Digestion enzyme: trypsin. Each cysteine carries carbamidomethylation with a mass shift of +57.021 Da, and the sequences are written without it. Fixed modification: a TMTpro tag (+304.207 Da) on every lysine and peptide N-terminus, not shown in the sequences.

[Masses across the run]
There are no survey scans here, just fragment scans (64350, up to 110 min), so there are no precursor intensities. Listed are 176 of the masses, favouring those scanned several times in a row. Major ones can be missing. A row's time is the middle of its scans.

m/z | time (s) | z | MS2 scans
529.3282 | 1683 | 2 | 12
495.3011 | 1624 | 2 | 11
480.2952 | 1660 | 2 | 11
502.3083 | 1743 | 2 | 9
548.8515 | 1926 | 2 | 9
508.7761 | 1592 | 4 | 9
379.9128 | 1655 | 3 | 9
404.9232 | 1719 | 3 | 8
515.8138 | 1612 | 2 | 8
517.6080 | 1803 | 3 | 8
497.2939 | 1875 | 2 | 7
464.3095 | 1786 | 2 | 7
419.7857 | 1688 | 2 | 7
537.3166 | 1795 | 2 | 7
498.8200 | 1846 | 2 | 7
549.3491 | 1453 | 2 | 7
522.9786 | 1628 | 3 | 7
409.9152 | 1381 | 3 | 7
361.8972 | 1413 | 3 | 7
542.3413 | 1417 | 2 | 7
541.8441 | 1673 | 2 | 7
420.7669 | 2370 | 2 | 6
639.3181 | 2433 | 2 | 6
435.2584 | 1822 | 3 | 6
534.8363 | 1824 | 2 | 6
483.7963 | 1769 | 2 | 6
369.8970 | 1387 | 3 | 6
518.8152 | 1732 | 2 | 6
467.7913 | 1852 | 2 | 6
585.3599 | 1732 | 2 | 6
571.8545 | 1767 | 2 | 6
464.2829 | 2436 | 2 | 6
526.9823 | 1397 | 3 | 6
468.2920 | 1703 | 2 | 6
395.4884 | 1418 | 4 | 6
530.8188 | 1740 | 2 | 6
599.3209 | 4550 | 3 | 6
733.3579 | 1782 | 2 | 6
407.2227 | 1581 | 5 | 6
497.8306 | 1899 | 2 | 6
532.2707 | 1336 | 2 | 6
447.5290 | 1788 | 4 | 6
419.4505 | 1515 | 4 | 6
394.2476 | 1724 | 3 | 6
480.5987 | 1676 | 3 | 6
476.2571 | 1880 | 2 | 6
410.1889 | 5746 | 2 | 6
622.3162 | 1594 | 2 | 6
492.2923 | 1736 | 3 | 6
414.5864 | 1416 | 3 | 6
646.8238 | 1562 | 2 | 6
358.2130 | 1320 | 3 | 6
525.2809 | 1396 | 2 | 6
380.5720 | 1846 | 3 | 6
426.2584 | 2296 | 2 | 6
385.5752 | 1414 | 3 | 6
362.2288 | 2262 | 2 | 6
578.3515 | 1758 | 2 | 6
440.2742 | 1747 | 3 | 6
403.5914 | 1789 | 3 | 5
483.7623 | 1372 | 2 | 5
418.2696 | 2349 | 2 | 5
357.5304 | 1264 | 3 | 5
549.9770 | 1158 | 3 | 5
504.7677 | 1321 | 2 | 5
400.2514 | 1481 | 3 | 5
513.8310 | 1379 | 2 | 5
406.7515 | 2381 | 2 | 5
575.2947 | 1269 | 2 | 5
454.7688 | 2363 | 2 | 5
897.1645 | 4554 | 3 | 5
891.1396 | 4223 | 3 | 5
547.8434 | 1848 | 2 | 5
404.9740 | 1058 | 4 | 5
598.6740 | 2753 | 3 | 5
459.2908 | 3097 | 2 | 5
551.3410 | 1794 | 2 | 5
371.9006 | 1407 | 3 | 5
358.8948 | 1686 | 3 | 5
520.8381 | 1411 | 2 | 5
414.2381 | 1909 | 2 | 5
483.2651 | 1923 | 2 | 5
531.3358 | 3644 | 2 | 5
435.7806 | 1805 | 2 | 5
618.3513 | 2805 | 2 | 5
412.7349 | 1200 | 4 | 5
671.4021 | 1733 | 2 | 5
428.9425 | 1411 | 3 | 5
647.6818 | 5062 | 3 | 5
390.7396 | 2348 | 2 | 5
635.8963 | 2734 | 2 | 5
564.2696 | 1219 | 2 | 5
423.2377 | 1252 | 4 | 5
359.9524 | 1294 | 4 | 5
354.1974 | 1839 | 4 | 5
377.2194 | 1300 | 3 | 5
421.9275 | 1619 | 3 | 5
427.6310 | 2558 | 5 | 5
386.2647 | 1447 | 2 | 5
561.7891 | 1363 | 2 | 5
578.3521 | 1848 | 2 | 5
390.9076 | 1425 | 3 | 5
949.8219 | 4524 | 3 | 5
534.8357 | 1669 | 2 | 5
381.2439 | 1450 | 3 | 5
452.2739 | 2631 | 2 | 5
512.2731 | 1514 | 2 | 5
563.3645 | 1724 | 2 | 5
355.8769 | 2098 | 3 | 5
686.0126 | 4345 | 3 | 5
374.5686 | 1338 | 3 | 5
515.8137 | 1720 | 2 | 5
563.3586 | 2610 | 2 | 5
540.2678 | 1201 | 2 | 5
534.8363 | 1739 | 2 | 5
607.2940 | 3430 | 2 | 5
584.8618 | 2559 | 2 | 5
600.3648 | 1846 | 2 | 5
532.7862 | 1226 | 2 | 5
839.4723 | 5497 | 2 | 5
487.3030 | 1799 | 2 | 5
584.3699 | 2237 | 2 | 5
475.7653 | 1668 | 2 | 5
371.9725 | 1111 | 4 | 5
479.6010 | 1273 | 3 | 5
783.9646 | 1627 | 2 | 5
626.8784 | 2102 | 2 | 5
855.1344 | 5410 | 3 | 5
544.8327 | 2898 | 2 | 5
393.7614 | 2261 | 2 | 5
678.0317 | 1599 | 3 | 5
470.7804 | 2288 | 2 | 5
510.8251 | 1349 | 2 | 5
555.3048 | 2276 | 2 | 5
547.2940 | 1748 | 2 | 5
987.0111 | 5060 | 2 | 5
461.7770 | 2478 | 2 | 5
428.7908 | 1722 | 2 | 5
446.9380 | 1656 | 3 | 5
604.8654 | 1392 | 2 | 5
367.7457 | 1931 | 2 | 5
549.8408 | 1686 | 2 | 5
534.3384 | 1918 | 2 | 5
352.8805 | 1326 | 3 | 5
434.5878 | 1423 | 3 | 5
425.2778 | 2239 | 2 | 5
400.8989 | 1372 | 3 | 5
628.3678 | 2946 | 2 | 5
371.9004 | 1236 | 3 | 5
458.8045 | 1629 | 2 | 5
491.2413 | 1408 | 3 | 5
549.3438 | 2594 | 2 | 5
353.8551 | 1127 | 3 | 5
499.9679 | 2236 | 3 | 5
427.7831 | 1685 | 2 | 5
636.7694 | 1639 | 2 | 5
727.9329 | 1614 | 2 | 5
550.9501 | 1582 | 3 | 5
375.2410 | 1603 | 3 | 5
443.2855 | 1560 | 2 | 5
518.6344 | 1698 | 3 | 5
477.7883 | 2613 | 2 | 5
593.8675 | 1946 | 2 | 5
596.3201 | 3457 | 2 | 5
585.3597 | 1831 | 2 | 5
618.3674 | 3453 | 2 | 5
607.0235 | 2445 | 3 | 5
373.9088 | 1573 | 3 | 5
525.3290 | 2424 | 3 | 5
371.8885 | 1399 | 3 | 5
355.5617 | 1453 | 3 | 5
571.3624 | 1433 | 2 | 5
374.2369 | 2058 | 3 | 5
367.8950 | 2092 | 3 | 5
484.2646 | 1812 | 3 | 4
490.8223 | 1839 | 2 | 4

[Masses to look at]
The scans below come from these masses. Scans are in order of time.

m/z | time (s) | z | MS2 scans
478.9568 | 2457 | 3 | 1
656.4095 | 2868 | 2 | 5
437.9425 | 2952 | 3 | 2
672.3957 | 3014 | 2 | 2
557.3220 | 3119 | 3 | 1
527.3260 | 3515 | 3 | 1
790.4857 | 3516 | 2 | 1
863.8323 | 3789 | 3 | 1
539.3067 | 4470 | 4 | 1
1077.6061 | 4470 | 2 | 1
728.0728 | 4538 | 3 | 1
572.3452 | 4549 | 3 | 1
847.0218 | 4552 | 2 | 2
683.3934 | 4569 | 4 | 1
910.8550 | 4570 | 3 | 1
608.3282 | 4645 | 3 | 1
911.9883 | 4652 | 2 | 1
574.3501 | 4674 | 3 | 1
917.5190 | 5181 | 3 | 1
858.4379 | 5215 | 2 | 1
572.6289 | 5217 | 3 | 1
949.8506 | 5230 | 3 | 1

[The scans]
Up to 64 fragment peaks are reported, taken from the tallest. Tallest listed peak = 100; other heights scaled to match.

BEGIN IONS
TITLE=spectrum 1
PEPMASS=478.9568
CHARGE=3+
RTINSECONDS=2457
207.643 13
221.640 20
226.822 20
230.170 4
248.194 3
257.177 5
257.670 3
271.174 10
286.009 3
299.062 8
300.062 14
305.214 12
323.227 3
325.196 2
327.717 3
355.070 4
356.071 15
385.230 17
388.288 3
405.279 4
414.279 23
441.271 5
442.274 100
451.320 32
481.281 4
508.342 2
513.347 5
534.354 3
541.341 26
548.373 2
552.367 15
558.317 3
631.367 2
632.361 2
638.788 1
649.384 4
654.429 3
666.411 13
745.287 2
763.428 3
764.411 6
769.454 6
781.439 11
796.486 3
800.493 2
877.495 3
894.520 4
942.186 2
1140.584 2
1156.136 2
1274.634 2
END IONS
Rank 1: HVLDNTK
P(correct): 99%
Alternatives: -
Ion assignments: {"221.640": "b1++", "271.174": "b2++", "305.214": "cleaved tag", "325.196": "y3-NH3++", "327.717": "b3++", "385.230": "b4++", "414.279": "a1+", "442.274": "b1+", "451.320": "y1+", "513.347": "a2+", "534.354": "y2-H2O+", "541.341": "b2+", "552.367": "y2+", "649.384": "y3-NH3+", "654.429": "b3+", "666.411": "y3+", "763.428": "y4-H2O+", "764.411": "y4-NH3+", "769.454": "b4+", "781.439": "y4+", "877.495": "y5-NH3+", "894.520": "y5+"}

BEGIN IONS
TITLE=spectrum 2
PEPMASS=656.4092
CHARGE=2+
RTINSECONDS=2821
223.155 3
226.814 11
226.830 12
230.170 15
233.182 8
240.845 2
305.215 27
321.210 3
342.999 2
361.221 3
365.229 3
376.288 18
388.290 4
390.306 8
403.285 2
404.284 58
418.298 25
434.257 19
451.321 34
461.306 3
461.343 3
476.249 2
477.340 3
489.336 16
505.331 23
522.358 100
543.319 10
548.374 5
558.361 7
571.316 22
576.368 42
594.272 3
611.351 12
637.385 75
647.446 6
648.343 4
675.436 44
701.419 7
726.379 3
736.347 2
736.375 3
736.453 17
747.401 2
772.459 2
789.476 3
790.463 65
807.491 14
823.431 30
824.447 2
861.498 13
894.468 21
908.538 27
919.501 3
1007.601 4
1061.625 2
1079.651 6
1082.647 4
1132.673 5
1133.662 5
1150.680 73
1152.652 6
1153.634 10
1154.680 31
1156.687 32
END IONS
Rank 1: VTAVDAK
P(correct): 99%
Alternatives: -
Ion assignments: {"305.215": "cleaved tag", "376.288": "a1+", "404.284": "b1+", "451.321": "y1+", "477.340": "a2+", "505.331": "b2+", "522.358": "y2+", "548.374": "a3+", "558.361": "b3-H2O+", "576.368": "b3+", "637.385": "y3+", "647.446": "a4+", "675.436": "b4+", "736.453": "y4+", "772.459": "b5-H2O+", "789.476": "y5-H2O+", "790.463": "b5+", "807.491": "y5+", "861.498": "b6+", "908.538": "y6+"}

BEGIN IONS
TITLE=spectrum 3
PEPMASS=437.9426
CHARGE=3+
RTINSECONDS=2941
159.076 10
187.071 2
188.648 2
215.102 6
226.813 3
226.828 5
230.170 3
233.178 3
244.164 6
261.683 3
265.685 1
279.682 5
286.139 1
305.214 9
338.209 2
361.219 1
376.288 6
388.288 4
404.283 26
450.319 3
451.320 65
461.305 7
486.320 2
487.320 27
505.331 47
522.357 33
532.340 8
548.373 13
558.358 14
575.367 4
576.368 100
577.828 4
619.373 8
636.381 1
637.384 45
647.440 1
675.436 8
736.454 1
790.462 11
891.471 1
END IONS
Same neutral mass as scan 2, in a different charge state, but 2 min later. Shared peaks include scan 2's b2+, b3+, b4+, b5+, y1+, y2+, y3+ and y4+.
Rank 1: VTAVDAK
P(correct): 99%
Alternatives: -
Ion assignments: {"159.076": "internal-DA-CO", "187.071": "internal-DA", "215.102": "internal-VD", "261.683": "y2++", "286.139": "internal-AVD", "305.214": "cleaved tag", "376.288": "a1+", "404.283": "b1+", "451.320": "y1+", "487.320": "b2-H2O+", "505.331": "b2+", "522.357": "y2+", "548.373": "a3+", "558.358": "b3-H2O+", "576.368": "b3+", "619.373": "y3-H2O+", "637.384": "y3+", "647.440": "a4+", "675.436": "b4+", "736.454": "y4+", "790.462": "b5+"}

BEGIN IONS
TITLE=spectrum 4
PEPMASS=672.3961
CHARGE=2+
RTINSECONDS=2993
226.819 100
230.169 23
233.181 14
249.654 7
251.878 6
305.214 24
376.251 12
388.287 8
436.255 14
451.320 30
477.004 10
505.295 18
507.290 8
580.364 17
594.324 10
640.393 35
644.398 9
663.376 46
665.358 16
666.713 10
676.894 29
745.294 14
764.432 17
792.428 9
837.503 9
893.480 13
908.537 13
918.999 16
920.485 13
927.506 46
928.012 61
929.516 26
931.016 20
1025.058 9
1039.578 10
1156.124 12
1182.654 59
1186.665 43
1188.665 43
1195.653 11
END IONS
Rank 1: MASAVEK
P(correct): 99%
Alternatives: -
Ion assignments: {"305.214": "cleaved tag", "436.255": "b1+", "451.320": "y1+", "507.290": "b2+", "580.364": "y2+", "594.324": "b3+", "665.358": "b4+", "764.432": "b5+", "837.503": "y5+", "893.480": "b6+", "908.537": "y6+"}

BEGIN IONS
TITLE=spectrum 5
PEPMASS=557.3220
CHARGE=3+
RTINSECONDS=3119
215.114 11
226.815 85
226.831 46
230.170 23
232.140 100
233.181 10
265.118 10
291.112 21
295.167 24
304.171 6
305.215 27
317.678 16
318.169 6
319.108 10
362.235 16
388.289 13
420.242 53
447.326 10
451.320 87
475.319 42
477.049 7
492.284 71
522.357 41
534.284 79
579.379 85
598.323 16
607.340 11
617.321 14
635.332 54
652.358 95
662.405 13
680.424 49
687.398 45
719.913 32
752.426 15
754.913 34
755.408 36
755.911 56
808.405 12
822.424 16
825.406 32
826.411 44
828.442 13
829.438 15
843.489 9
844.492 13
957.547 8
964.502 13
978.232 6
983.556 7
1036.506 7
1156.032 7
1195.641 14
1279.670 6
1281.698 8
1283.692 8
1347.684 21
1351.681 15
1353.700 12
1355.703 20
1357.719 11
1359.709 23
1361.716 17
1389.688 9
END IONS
Rank 1: GLPN(+0.98)KGFDGR
P(correct): 98%
Alternatives: -
Ion assignments: {"215.114": "y2-NH3+", "232.140": "y2+", "305.215": "cleaved tag", "362.235": "b1+", "447.326": "a2+", "475.319": "b2+", "492.284": "y6++", "598.323": "y8++", "662.405": "b7++", "687.398": "b4+", "719.913": "b8++", "752.426": "internal-N(+0.98)KGF", "964.502": "internal-PN(+0.98)KGFD", "983.556": "y6+", "1195.641": "y8+"}

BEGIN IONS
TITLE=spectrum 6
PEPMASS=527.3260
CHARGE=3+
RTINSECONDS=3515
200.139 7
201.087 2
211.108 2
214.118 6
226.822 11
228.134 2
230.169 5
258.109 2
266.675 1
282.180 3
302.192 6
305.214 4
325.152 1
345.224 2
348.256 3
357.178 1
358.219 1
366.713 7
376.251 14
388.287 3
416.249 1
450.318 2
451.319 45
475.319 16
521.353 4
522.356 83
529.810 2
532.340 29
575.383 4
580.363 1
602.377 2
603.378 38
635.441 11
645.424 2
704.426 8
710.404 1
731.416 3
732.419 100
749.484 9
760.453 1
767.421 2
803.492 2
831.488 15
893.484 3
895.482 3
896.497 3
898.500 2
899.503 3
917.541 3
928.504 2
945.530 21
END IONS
Rank 1: AVGAEVNIAK
P(correct): 99%
Alternatives: -
Ion assignments: {"200.139": "internal-NI-CO", "201.087": "internal-AE", "214.118": "internal-VN", "228.134": "internal-NI", "258.109": "internal-GAE", "305.214": "cleaved tag", "348.256": "a1+", "357.178": "internal-VGAE", "376.251": "b1+", "451.319": "y1+", "475.319": "b2+", "522.356": "y2+", "532.340": "b3+", "575.383": "a4+", "603.378": "b4+", "635.441": "y3+", "704.426": "a5+", "732.419": "b5+", "749.484": "y4+", "803.492": "a6+", "831.488": "b6+", "917.541": "a7+", "928.504": "b7-NH3+", "945.530": "b7+"}

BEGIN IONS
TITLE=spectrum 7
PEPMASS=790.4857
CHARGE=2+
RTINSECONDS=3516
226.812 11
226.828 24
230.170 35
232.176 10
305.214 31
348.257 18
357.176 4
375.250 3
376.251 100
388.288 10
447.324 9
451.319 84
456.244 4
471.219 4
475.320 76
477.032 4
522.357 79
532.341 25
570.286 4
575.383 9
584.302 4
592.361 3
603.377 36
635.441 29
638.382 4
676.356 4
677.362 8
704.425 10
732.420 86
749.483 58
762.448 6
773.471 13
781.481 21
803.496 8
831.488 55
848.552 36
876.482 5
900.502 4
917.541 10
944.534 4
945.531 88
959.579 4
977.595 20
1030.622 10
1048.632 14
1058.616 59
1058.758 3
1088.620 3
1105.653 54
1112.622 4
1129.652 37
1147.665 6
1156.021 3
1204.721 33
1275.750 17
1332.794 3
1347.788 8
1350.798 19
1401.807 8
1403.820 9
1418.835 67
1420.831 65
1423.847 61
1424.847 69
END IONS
The same neutral mass as scan 6, at another charge and at about the same time. The peaks in common include scan 6's b4+, b5+, b6+, b7+, y1+, y2+, y3+ and y4+.
Rank 1: AVGAEVNIAK
P(correct): 99%
Alternatives: -
Ion assignments: {"305.214": "cleaved tag", "348.257": "a1+", "357.176": "internal-VGAE", "376.251": "b1+", "447.324": "a2+", "451.319": "y1+", "456.244": "internal-EVNI", "475.320": "b2+", "522.357": "y2+", "532.341": "b3+", "575.383": "a4+", "603.377": "b4+", "635.441": "y3+", "704.425": "a5+", "732.420": "b5+", "749.483": "y4+", "781.481": "prec-H2O++", "803.496": "a6+", "831.488": "b6+", "848.552": "y5+", "917.541": "a7+", "945.531": "b7+", "959.579": "y6-H2O+", "977.595": "y6+", "1030.622": "y7-H2O+", "1048.632": "y7+", "1058.616": "b8+", "1088.620": "y8-NH3+", "1105.653": "y8+", "1112.622": "b9-NH3+", "1129.652": "b9+", "1204.721": "y9+"}

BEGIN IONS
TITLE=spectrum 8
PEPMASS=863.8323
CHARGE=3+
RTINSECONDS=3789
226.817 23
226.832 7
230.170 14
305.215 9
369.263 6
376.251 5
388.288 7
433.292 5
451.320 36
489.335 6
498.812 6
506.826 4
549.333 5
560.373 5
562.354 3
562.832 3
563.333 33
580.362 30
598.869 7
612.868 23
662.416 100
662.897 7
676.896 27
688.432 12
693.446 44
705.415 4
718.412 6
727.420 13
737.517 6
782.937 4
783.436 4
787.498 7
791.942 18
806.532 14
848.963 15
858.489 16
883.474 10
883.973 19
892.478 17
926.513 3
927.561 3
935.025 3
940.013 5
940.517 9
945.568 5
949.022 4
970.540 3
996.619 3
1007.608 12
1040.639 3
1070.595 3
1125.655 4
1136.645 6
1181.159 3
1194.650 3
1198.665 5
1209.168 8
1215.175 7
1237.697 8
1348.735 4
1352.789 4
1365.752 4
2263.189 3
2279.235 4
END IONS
Rank 1: KQMEVQTENSILEK
P(correct): 99%
Alternatives: -
Ion assignments: {"305.215": "cleaved tag", "369.263": "b1++", "433.292": "b2++", "451.320": "y1+", "498.812": "b3++", "562.354": "y2-H2O+", "563.333": "b4++", "580.362": "y2+", "612.868": "b5++", "676.896": "b6++", "693.446": "y3+", "718.412": "b7-H2O++", "727.420": "b7++", "737.517": "b1+", "782.937": "b8-H2O++", "783.436": "b8-NH3++", "791.942": "b8++", "806.532": "y4+", "848.963": "b9++", "883.474": "b10-H2O++", "883.973": "b10-NH3++", "892.478": "b10++", "940.013": "b11-H2O++", "940.517": "b11-H2O++ 13C", "949.022": "b11++", "996.619": "b3+", "1007.608": "y6+", "1125.655": "b4+", "1136.645": "y7+", "1237.697": "y8+", "1348.735": "y9-NH3+", "1352.789": "b6+", "1365.752": "y9+"}

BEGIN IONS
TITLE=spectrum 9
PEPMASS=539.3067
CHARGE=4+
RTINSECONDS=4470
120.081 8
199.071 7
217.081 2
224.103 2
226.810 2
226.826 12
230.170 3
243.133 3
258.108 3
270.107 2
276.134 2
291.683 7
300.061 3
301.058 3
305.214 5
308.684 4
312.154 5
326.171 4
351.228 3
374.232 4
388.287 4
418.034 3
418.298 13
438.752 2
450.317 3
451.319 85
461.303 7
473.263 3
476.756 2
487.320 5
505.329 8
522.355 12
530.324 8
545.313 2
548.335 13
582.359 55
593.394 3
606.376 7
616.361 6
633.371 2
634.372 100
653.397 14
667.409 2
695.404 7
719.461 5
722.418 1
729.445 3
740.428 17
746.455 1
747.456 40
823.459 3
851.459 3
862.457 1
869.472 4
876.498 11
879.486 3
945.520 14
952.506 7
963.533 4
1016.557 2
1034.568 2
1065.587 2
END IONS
Rank 1: GVSFQELPIDGNAAK
P(correct): 99%
Alternatives: -
Ion assignments: {"120.081": "immonium F", "305.214": "cleaved tag", "326.171": "internal-PID", "451.319": "y1+", "461.303": "b2+", "505.329": "y2-NH3+", "522.355": "y2+", "530.324": "b3-H2O+", "545.313": "y8++", "548.335": "b3+", "593.394": "y3+", "667.409": "a4+", "695.404": "b4+", "823.459": "b5+", "862.457": "y6-NH3+", "879.486": "y6+", "952.506": "b6+", "1065.587": "b7+"}
Another precursor seems to contribute: LSEIESAMK, 3+, precursor 539.31. Ions: y2+ 582.359, b3+ 634.372, y3+ 653.397, y4+ 740.428, b4+ 747.456, y5+ 869.472, b5+ 876.498, b6+ 963.533, b7+ 1034.568

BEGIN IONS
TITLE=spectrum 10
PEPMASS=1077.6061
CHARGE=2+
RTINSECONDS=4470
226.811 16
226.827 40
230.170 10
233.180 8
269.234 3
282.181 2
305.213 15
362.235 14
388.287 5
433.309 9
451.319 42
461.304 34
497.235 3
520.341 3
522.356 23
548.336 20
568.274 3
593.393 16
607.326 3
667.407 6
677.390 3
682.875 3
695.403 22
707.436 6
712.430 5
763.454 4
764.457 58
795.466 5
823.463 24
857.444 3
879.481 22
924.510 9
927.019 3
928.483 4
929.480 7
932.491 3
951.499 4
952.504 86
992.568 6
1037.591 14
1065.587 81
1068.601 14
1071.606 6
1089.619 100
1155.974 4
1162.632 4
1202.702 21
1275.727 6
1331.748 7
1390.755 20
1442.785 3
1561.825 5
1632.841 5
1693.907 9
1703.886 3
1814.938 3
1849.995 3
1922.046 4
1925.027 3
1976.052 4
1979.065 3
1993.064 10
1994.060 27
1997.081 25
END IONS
The same neutral mass as scan 9, at another charge and at about the same time. Shared peaks include that scan's b4+, b5+, b6+, b7+, y1+, y2+, y3+ and y6+.
Rank 1: GVSFQELPIDGNAAK
P(correct): 99%
Alternatives: -
Ion assignments: {"305.213": "cleaved tag", "362.235": "b1+", "433.309": "a2+", "451.319": "y1+", "461.304": "b2+", "497.235": "internal-PIDGN", "520.341": "a3+", "522.356": "y2+", "548.336": "b3+", "568.274": "internal-PIDGNA", "593.393": "y3+", "667.407": "a4+", "677.390": "b4-H2O+", "695.403": "b4+", "707.436": "y4+", "764.457": "y5+", "795.466": "a5+", "823.463": "b5+", "879.481": "y6+", "924.510": "a6+", "952.504": "b6+", "992.568": "y7+", "1037.591": "a7+", "1065.587": "b7+", "1068.601": "prec-H2O++", "1071.606": "y8-H2O+", "1089.619": "y8+", "1162.632": "b8+", "1202.702": "y9+", "1275.727": "b9+", "1331.748": "y10+", "1390.755": "b10+", "1442.785": "y11-NH3+", "1561.825": "b12+", "1632.841": "b13+", "1693.907": "y13+", "1703.886": "b14+"}

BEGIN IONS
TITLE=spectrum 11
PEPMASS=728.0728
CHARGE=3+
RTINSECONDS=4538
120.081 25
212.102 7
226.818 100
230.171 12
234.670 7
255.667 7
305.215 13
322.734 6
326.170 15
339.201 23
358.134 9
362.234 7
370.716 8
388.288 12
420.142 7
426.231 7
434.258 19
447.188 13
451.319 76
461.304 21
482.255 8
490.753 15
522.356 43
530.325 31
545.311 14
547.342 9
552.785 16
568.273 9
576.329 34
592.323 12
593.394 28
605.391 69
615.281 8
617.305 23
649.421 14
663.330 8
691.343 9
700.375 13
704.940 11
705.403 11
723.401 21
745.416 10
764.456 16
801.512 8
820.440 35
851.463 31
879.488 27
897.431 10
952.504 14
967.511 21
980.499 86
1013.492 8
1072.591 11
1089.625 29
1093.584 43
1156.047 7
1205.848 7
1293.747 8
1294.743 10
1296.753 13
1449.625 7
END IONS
Compared with scan 9, the neutral mass is about 28.00 Da heavier. Recurring here: that scan's b2+, y1+, y2+, y3+, y6+ and y8++. Moved by the same mass: scan 9's b3+ to 576.329, b4+ to 723.401, b5+ to 851.463, b6+ to 980.499, b7+ to 1093.584.
Rank 1: GVS(+27.99)FQELPIDGNAAK
P(correct): 90%
Alternatives: -
Ion assignments: {"120.081": "immonium F", "305.215": "cleaved tag", "326.170": "internal-PID", "358.134": "internal-DGNA", "362.234": "b1+", "451.319": "y1+", "461.304": "b2+", "522.356": "y2+", "545.311": "y8++", "568.273": "internal-PIDGNA", "576.329": "b3+", "593.394": "y3+", "723.401": "b4+", "764.456": "y5+", "851.463": "b5+", "879.488": "y6+", "952.504": "a6+", "980.499": "b6+", "1072.591": "y8-NH3+", "1089.625": "y8+", "1093.584": "b7+"}

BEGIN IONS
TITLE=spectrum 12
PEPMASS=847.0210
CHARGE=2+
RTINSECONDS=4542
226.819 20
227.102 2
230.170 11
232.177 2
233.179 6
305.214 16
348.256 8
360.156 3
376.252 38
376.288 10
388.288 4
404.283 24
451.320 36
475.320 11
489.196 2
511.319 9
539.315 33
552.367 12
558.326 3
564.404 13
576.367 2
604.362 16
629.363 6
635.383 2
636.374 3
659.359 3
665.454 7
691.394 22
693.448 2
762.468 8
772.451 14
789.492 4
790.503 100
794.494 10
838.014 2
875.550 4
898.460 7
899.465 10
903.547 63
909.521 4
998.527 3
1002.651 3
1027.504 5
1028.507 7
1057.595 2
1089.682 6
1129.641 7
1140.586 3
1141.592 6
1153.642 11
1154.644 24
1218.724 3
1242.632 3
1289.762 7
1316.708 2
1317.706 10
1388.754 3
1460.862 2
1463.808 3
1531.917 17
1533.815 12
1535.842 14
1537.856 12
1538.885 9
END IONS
Rank 1: VAESVIPEIK
P(correct): 99%
Alternatives: -
Ion assignments: {"227.102": "internal-PE", "305.214": "cleaved tag", "376.288": "a1+", "404.283": "b1+", "451.320": "y1+", "475.320": "b2+", "564.404": "y2+", "576.367": "a3+", "604.362": "b3+", "636.374": "y9-H2O++", "691.394": "b4+", "693.448": "y3+", "772.451": "b5-H2O+", "790.503": "y4+", "838.014": "prec-H2O++", "875.550": "a6+", "903.547": "b6+", "1002.651": "y6+", "1089.682": "y7+", "1129.641": "b8+", "1218.724": "y8+", "1289.762": "y9+"}
Another precursor seems to contribute: AYPFDELTK, 2+, precursor 846.48. Ions: b2+ 539.315, y2+ 552.367, y3+ 665.454, y4+ 794.494, b5+ 898.460, y5+ 909.521, b6+ 1027.504, b7+ 1140.586, y7+ 1153.642, y8+ 1316.708

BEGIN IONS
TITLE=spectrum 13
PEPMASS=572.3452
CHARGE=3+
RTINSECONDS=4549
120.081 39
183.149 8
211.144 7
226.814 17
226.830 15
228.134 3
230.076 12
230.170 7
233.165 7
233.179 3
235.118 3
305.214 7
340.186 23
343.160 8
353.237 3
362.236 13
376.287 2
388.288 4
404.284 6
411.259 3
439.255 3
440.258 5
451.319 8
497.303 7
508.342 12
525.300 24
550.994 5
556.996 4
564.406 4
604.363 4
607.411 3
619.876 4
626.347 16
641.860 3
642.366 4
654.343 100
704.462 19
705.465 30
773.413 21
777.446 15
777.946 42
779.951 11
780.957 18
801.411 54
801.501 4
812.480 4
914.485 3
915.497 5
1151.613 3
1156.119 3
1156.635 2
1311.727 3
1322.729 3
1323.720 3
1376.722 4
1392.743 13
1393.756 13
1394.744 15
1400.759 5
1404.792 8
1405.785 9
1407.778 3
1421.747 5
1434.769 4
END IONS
Rank 1: unidentified

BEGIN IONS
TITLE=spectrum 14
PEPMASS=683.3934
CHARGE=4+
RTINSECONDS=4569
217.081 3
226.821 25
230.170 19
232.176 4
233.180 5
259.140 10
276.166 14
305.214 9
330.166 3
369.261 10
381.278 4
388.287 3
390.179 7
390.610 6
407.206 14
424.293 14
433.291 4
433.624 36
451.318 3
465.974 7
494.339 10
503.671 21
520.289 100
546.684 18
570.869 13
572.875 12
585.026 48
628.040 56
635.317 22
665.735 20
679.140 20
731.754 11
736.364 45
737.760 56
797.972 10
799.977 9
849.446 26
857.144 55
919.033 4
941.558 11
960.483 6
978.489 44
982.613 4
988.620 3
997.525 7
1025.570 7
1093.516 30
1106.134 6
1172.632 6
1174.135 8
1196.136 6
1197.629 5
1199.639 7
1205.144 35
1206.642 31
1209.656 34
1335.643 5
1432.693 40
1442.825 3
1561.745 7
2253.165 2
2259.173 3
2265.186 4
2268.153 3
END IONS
Rank 1: KKEPLEDELTDIMTR
P(correct): 65%
Alternatives: KKEPLEDELTDLMTR, probability 35%
Mass alone cannot separate the I and L versions.
Ion assignments (best match): {"217.081": "internal-TD", "259.140": "y2-NH3+", "276.166": "y2+", "305.214": "cleaved tag", "330.166": "internal-LTD", "369.261": "b1++", "390.179": "y3-NH3+", "390.610": "b2+++", "407.206": "y3+", "433.624": "b3+++", "465.974": "b4+++", "503.671": "b5+++", "520.289": "y4+", "546.684": "b6+++", "585.026": "b7+++", "628.040": "b8+++", "635.317": "y5+", "665.735": "b9+++", "679.140": "prec-NH3++++", "736.364": "y6+", "737.760": "b11+++", "849.446": "y7+", "941.558": "b8++", "960.483": "y8-H2O+", "978.489": "y8+", "997.525": "y14++", "1093.516": "y9+", "1106.134": "b11++", "1335.643": "y11+", "1432.693": "y12+", "1561.745": "y13+"}

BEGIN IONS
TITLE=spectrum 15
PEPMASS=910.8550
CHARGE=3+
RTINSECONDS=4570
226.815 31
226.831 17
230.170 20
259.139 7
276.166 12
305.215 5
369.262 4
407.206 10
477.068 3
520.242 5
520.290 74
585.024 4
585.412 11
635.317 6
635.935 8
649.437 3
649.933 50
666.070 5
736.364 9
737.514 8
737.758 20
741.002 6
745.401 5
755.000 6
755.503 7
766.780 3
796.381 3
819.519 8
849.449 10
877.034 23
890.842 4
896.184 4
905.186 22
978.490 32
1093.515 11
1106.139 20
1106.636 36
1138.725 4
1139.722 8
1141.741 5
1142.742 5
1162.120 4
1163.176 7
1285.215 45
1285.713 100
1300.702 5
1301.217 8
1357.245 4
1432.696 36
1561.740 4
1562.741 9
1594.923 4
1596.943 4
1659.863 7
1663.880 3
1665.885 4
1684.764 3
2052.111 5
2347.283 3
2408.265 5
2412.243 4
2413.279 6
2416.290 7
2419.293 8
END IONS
Rank 1: KKEPLEDELTDIMTR
P(correct): 65%
Alternatives: KKEPLEDELTDLMTR, probability 35%
Mass alone cannot separate the I and L versions.
Ion assignments (best match): {"259.139": "y2-NH3+", "276.166": "y2+", "305.215": "cleaved tag", "369.262": "b1++", "407.206": "y3+", "520.290": "y4+", "585.412": "b2++", "635.317": "y5+", "649.933": "b3++", "736.364": "y6+", "737.514": "b1+", "755.000": "b5++", "755.503": "b5++ 13C", "819.519": "b6++", "849.449": "y7+", "877.034": "b7++", "905.186": "prec-NH3+++", "978.490": "y8+", "1093.515": "y9+", "1106.139": "b11++", "1106.636": "b11++ 13C", "1432.696": "y12+", "1561.740": "y13+"}

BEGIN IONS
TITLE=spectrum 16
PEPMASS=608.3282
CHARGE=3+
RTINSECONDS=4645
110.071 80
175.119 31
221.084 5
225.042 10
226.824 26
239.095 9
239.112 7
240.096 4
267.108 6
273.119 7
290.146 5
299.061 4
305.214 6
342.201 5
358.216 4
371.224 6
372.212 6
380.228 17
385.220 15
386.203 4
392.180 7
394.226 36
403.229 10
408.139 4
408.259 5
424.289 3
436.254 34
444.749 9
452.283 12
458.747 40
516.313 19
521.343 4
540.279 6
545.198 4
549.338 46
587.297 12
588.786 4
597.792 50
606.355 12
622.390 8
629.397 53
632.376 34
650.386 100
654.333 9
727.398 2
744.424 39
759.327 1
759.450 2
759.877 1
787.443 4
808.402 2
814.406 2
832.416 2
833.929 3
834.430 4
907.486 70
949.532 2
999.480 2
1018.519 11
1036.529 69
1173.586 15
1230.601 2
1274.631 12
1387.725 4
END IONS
Rank 1: MLTHEYDLLIDR
P(correct): 99%
Alternatives: -
Ion assignments: {"110.071": "immonium H", "175.119": "y1+", "239.112": "internal-TH", "267.108": "internal-HE", "273.119": "y2-NH3+", "290.146": "y2+", "305.214": "cleaved tag", "342.201": "internal-DLL", "385.220": "y3-H2O+", "386.203": "y3-NH3+", "392.180": "internal-YDL", "394.226": "b4++", "403.229": "y3+", "408.139": "internal-EYD", "408.259": "a1+", "436.254": "b1+", "458.747": "b5++", "516.313": "y4+", "521.343": "a2+", "540.279": "b6++", "545.198": "internal-HEYD", "549.338": "b2+", "587.297": "y9++", "588.786": "b7-H2O++", "597.792": "b7++", "622.390": "a3+", "629.397": "y5+", "632.376": "b3-H2O+", "650.386": "b3+", "654.333": "b8++", "727.398": "y6-NH3+", "744.424": "y6+", "759.450": "a4+", "787.443": "b4+", "907.486": "y7+", "1018.519": "y8-H2O+", "1036.529": "y8+", "1173.586": "y9+", "1274.631": "y10+", "1387.725": "y11+"}

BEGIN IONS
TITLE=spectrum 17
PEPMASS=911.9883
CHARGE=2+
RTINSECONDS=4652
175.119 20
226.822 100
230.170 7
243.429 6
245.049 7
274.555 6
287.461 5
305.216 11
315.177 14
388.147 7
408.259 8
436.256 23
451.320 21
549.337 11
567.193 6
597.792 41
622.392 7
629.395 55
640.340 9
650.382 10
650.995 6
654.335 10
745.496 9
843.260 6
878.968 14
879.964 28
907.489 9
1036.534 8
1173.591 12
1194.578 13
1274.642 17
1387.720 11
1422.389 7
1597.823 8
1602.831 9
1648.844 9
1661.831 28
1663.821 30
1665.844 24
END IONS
The same neutral mass as scan 16, at another charge and at about the same time. Shared peaks include that scan's b8++, y1+, y5+, y7+, y8+, y9+, y10+ and y11+.
Rank 1: MLTHEYDLLIDR
P(correct): 99%
Alternatives: -
Ion assignments: {"175.119": "y1+", "305.216": "cleaved tag", "408.259": "a1+", "436.256": "b1+", "549.337": "b2+", "597.792": "b7++", "622.392": "a3+", "629.395": "y5+", "650.382": "b3+", "654.335": "b8++", "907.489": "y7+", "1036.534": "y8+", "1173.591": "y9+", "1194.578": "b7+", "1274.642": "y10+", "1387.720": "y11+", "1648.844": "b11+"}

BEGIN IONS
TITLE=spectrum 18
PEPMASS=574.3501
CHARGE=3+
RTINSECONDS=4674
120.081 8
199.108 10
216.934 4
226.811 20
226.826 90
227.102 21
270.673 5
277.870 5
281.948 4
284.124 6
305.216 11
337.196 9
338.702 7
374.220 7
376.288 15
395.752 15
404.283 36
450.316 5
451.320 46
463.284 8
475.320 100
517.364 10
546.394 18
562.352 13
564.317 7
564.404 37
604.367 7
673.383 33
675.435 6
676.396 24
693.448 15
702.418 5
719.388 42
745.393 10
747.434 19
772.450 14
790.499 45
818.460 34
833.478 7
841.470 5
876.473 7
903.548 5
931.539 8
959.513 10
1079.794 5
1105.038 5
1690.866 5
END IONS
Relative to scan 12, this peptide measures about 28.00 Da heavier. Shared peaks include that scan's b1+, b2+, b3+, y1+, y2+, y3+ and y4+. Shifted by that mass: that scan's b4+ to 719.388, b6+ to 931.539.
Rank 1: VAES(+27.99)VIPEIK
P(correct): 90%
Alternatives: -
Ion assignments: {"199.108": "internal-PE-CO", "227.102": "internal-PE", "305.216": "cleaved tag", "376.288": "a1+", "395.752": "y4++", "404.283": "b1+", "451.320": "y1+", "475.320": "b2+", "546.394": "y2-H2O+", "564.404": "y2+", "604.367": "b3+", "675.435": "y3-H2O+", "693.448": "y3+", "719.388": "b4+", "790.499": "y4+", "818.460": "b5+", "903.548": "a6+", "931.539": "b6+"}

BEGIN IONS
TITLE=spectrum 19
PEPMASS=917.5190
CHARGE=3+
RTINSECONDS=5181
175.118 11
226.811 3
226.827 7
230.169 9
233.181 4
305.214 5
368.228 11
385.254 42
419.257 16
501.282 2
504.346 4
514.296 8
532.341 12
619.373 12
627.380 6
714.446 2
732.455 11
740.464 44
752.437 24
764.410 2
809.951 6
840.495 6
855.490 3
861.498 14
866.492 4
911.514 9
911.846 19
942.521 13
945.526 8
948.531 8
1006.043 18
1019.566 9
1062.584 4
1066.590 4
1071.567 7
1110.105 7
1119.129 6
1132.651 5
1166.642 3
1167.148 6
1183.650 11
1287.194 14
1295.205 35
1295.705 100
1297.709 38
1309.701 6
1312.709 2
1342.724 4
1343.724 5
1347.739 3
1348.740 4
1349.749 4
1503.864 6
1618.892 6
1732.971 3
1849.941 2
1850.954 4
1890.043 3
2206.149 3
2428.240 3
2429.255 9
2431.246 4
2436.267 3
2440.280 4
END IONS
Rank 1: NLSLESAIDKESDLLEPLR
P(correct): 99%
Alternatives: -
Ion assignments: {"175.118": "y1+", "305.214": "cleaved tag", "368.228": "y3-NH3+", "385.254": "y3+", "419.257": "b1+", "504.346": "a2+", "514.296": "y4+", "532.341": "b2+", "619.373": "b3+", "627.380": "y5+", "714.446": "b4-H2O+", "732.455": "b4+", "740.464": "y6+", "752.437": "y10++", "764.410": "internal-DKES", "809.951": "y11++", "840.495": "b10++", "855.490": "y7+", "861.498": "b5+", "866.492": "y12++", "911.514": "prec-H2O+++", "911.846": "prec-NH3+++", "942.521": "y8+", "945.526": "y14++", "948.531": "b6+", "1006.043": "b13++", "1019.566": "b7+", "1062.584": "b14++", "1066.590": "y16++", "1071.567": "y9+", "1110.105": "y17++", "1119.129": "b15++", "1132.651": "b8+", "1166.642": "y18++", "1167.148": "y18++ 13C", "1183.650": "b16++", "1503.864": "y10+", "1618.892": "y11+", "1890.043": "y14+"}

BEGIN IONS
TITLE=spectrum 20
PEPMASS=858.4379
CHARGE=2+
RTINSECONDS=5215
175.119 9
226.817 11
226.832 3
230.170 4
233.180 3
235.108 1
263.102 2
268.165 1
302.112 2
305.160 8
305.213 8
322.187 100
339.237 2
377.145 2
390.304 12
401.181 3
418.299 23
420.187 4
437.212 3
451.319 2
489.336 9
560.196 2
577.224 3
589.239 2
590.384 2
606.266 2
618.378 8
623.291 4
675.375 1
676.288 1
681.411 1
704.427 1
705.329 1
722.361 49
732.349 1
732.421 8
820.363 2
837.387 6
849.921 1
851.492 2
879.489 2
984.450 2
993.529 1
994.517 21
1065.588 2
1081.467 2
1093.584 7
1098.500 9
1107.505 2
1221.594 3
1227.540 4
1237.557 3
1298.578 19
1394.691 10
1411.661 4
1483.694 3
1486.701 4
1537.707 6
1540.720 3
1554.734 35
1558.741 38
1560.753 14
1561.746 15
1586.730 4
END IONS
Rank 1: IAENFDVWDFR
P(correct): 99%
Alternatives: -
Ion assignments: {"175.119": "y1+", "235.108": "internal-FD-CO", "263.102": "internal-FD", "302.112": "internal-WD", "305.160": "y2-NH3+", "305.213": "cleaved tag", "322.187": "y2+", "377.145": "internal-NFD", "390.304": "a1+", "401.181": "internal-DVW", "418.299": "b1+", "420.187": "y3-NH3+", "437.212": "y3+", "489.336": "b2+", "590.384": "a3+", "606.266": "y4-NH3+", "618.378": "b3+", "623.291": "y4+", "704.427": "a4+", "705.329": "y5-NH3+", "722.361": "y5+", "732.421": "b4+", "820.363": "y6-NH3+", "837.387": "y6+", "849.921": "prec-NH3++", "851.492": "a5+", "879.489": "b5+", "984.450": "y7+", "994.517": "b6+", "1065.588": "a7+", "1081.467": "y8-NH3+", "1093.584": "b7+", "1098.500": "y8+", "1227.540": "y9+", "1298.578": "y10+", "1394.691": "b9+"}

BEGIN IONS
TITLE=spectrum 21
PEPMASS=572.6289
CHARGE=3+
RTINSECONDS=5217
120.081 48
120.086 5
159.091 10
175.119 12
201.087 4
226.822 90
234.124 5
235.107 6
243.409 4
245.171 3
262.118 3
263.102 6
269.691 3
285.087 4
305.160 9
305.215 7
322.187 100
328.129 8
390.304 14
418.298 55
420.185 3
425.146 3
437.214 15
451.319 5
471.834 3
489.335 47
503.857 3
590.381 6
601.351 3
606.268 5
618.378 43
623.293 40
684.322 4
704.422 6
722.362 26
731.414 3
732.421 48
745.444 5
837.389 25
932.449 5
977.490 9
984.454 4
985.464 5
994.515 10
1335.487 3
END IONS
Same neutral mass as scan 20, in a different charge state and at about the same time. Recurring here: that scan's b6+, y1+, y2+, y3+, y4+, y5+, y6+ and y7+.
Rank 1: IAENFDVWDFR
P(correct): 99%
Alternatives: -
Ion assignments: {"120.081": "immonium F", "159.091": "immonium W", "175.119": "y1+", "201.087": "internal-AE", "234.124": "internal-NF-CO", "235.107": "internal-FD-CO", "262.118": "internal-NF", "263.102": "internal-FD", "305.160": "y2-NH3+", "305.215": "cleaved tag", "322.187": "y2+", "390.304": "a1+", "418.298": "b1+", "420.185": "y3-NH3+", "437.214": "y3+", "489.335": "b2+", "590.381": "a3+", "606.268": "y4-NH3+", "618.378": "b3+", "623.293": "y4+", "704.422": "a4+", "722.362": "y5+", "732.421": "b4+", "837.389": "y6+", "977.490": "b6-NH3+", "984.454": "y7+", "985.464": "y7+ 13C", "994.515": "b6+"}

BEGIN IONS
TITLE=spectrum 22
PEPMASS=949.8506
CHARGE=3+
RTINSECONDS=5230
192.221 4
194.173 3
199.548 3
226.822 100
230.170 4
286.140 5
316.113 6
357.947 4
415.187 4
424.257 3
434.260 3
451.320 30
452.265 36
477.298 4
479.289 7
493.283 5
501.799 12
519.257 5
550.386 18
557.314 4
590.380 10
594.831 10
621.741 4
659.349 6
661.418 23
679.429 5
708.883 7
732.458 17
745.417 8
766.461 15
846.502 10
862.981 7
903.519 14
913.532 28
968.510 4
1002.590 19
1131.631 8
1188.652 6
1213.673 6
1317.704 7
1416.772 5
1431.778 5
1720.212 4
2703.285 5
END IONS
Rank 1: ATLAANGVEGEVFASNVFSEVK
P(correct): 99%
Alternatives: -
Ion assignments: {"286.140": "internal-GVE", "316.113": "internal-EGE", "451.320": "y1+", "477.298": "b2+", "550.386": "y2+", "590.380": "b3+", "661.418": "b4+", "679.429": "y3+", "732.458": "b5+", "766.461": "y4+", "846.502": "b6+", "903.519": "b7+", "913.532": "y5+", "1002.590": "b8+", "1131.631": "b9+", "1188.652": "b10+", "1213.673": "y8+", "1317.704": "b11+", "1416.772": "b12+", "1431.778": "y10+"}

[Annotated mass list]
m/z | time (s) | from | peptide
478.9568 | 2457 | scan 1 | HVLDNTK
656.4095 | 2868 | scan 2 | VTAVDAK
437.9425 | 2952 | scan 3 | VTAVDAK
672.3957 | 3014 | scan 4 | MASAVEK
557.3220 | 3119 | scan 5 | GLPN(+0.98)KGFDGR
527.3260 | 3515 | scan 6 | AVGAEVNIAK
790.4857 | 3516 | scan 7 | AVGAEVNIAK
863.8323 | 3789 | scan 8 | KQMEVQTENSILEK
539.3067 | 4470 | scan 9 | GVSFQELPIDGNAAK
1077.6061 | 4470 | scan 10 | GVSFQELPIDGNAAK
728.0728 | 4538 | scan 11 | GVS(+27.99)FQELPIDGNAAK
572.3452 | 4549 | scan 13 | unassigned
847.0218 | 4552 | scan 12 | VAESVIPEIK
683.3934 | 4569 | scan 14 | KKEPLEDELTDIMTR (I or L uncertain)
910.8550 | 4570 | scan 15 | KKEPLEDELTDIMTR (I or L uncertain)
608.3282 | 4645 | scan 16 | MLTHEYDLLIDR
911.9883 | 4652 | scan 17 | MLTHEYDLLIDR
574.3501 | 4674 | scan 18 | VAES(+27.99)VIPEIK
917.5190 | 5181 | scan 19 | NLSLESAIDKESDLLEPLR
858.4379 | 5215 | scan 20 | IAENFDVWDFR
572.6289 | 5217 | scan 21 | IAENFDVWDFR
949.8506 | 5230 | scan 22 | ATLAANGVEGEVFASNVFSEVK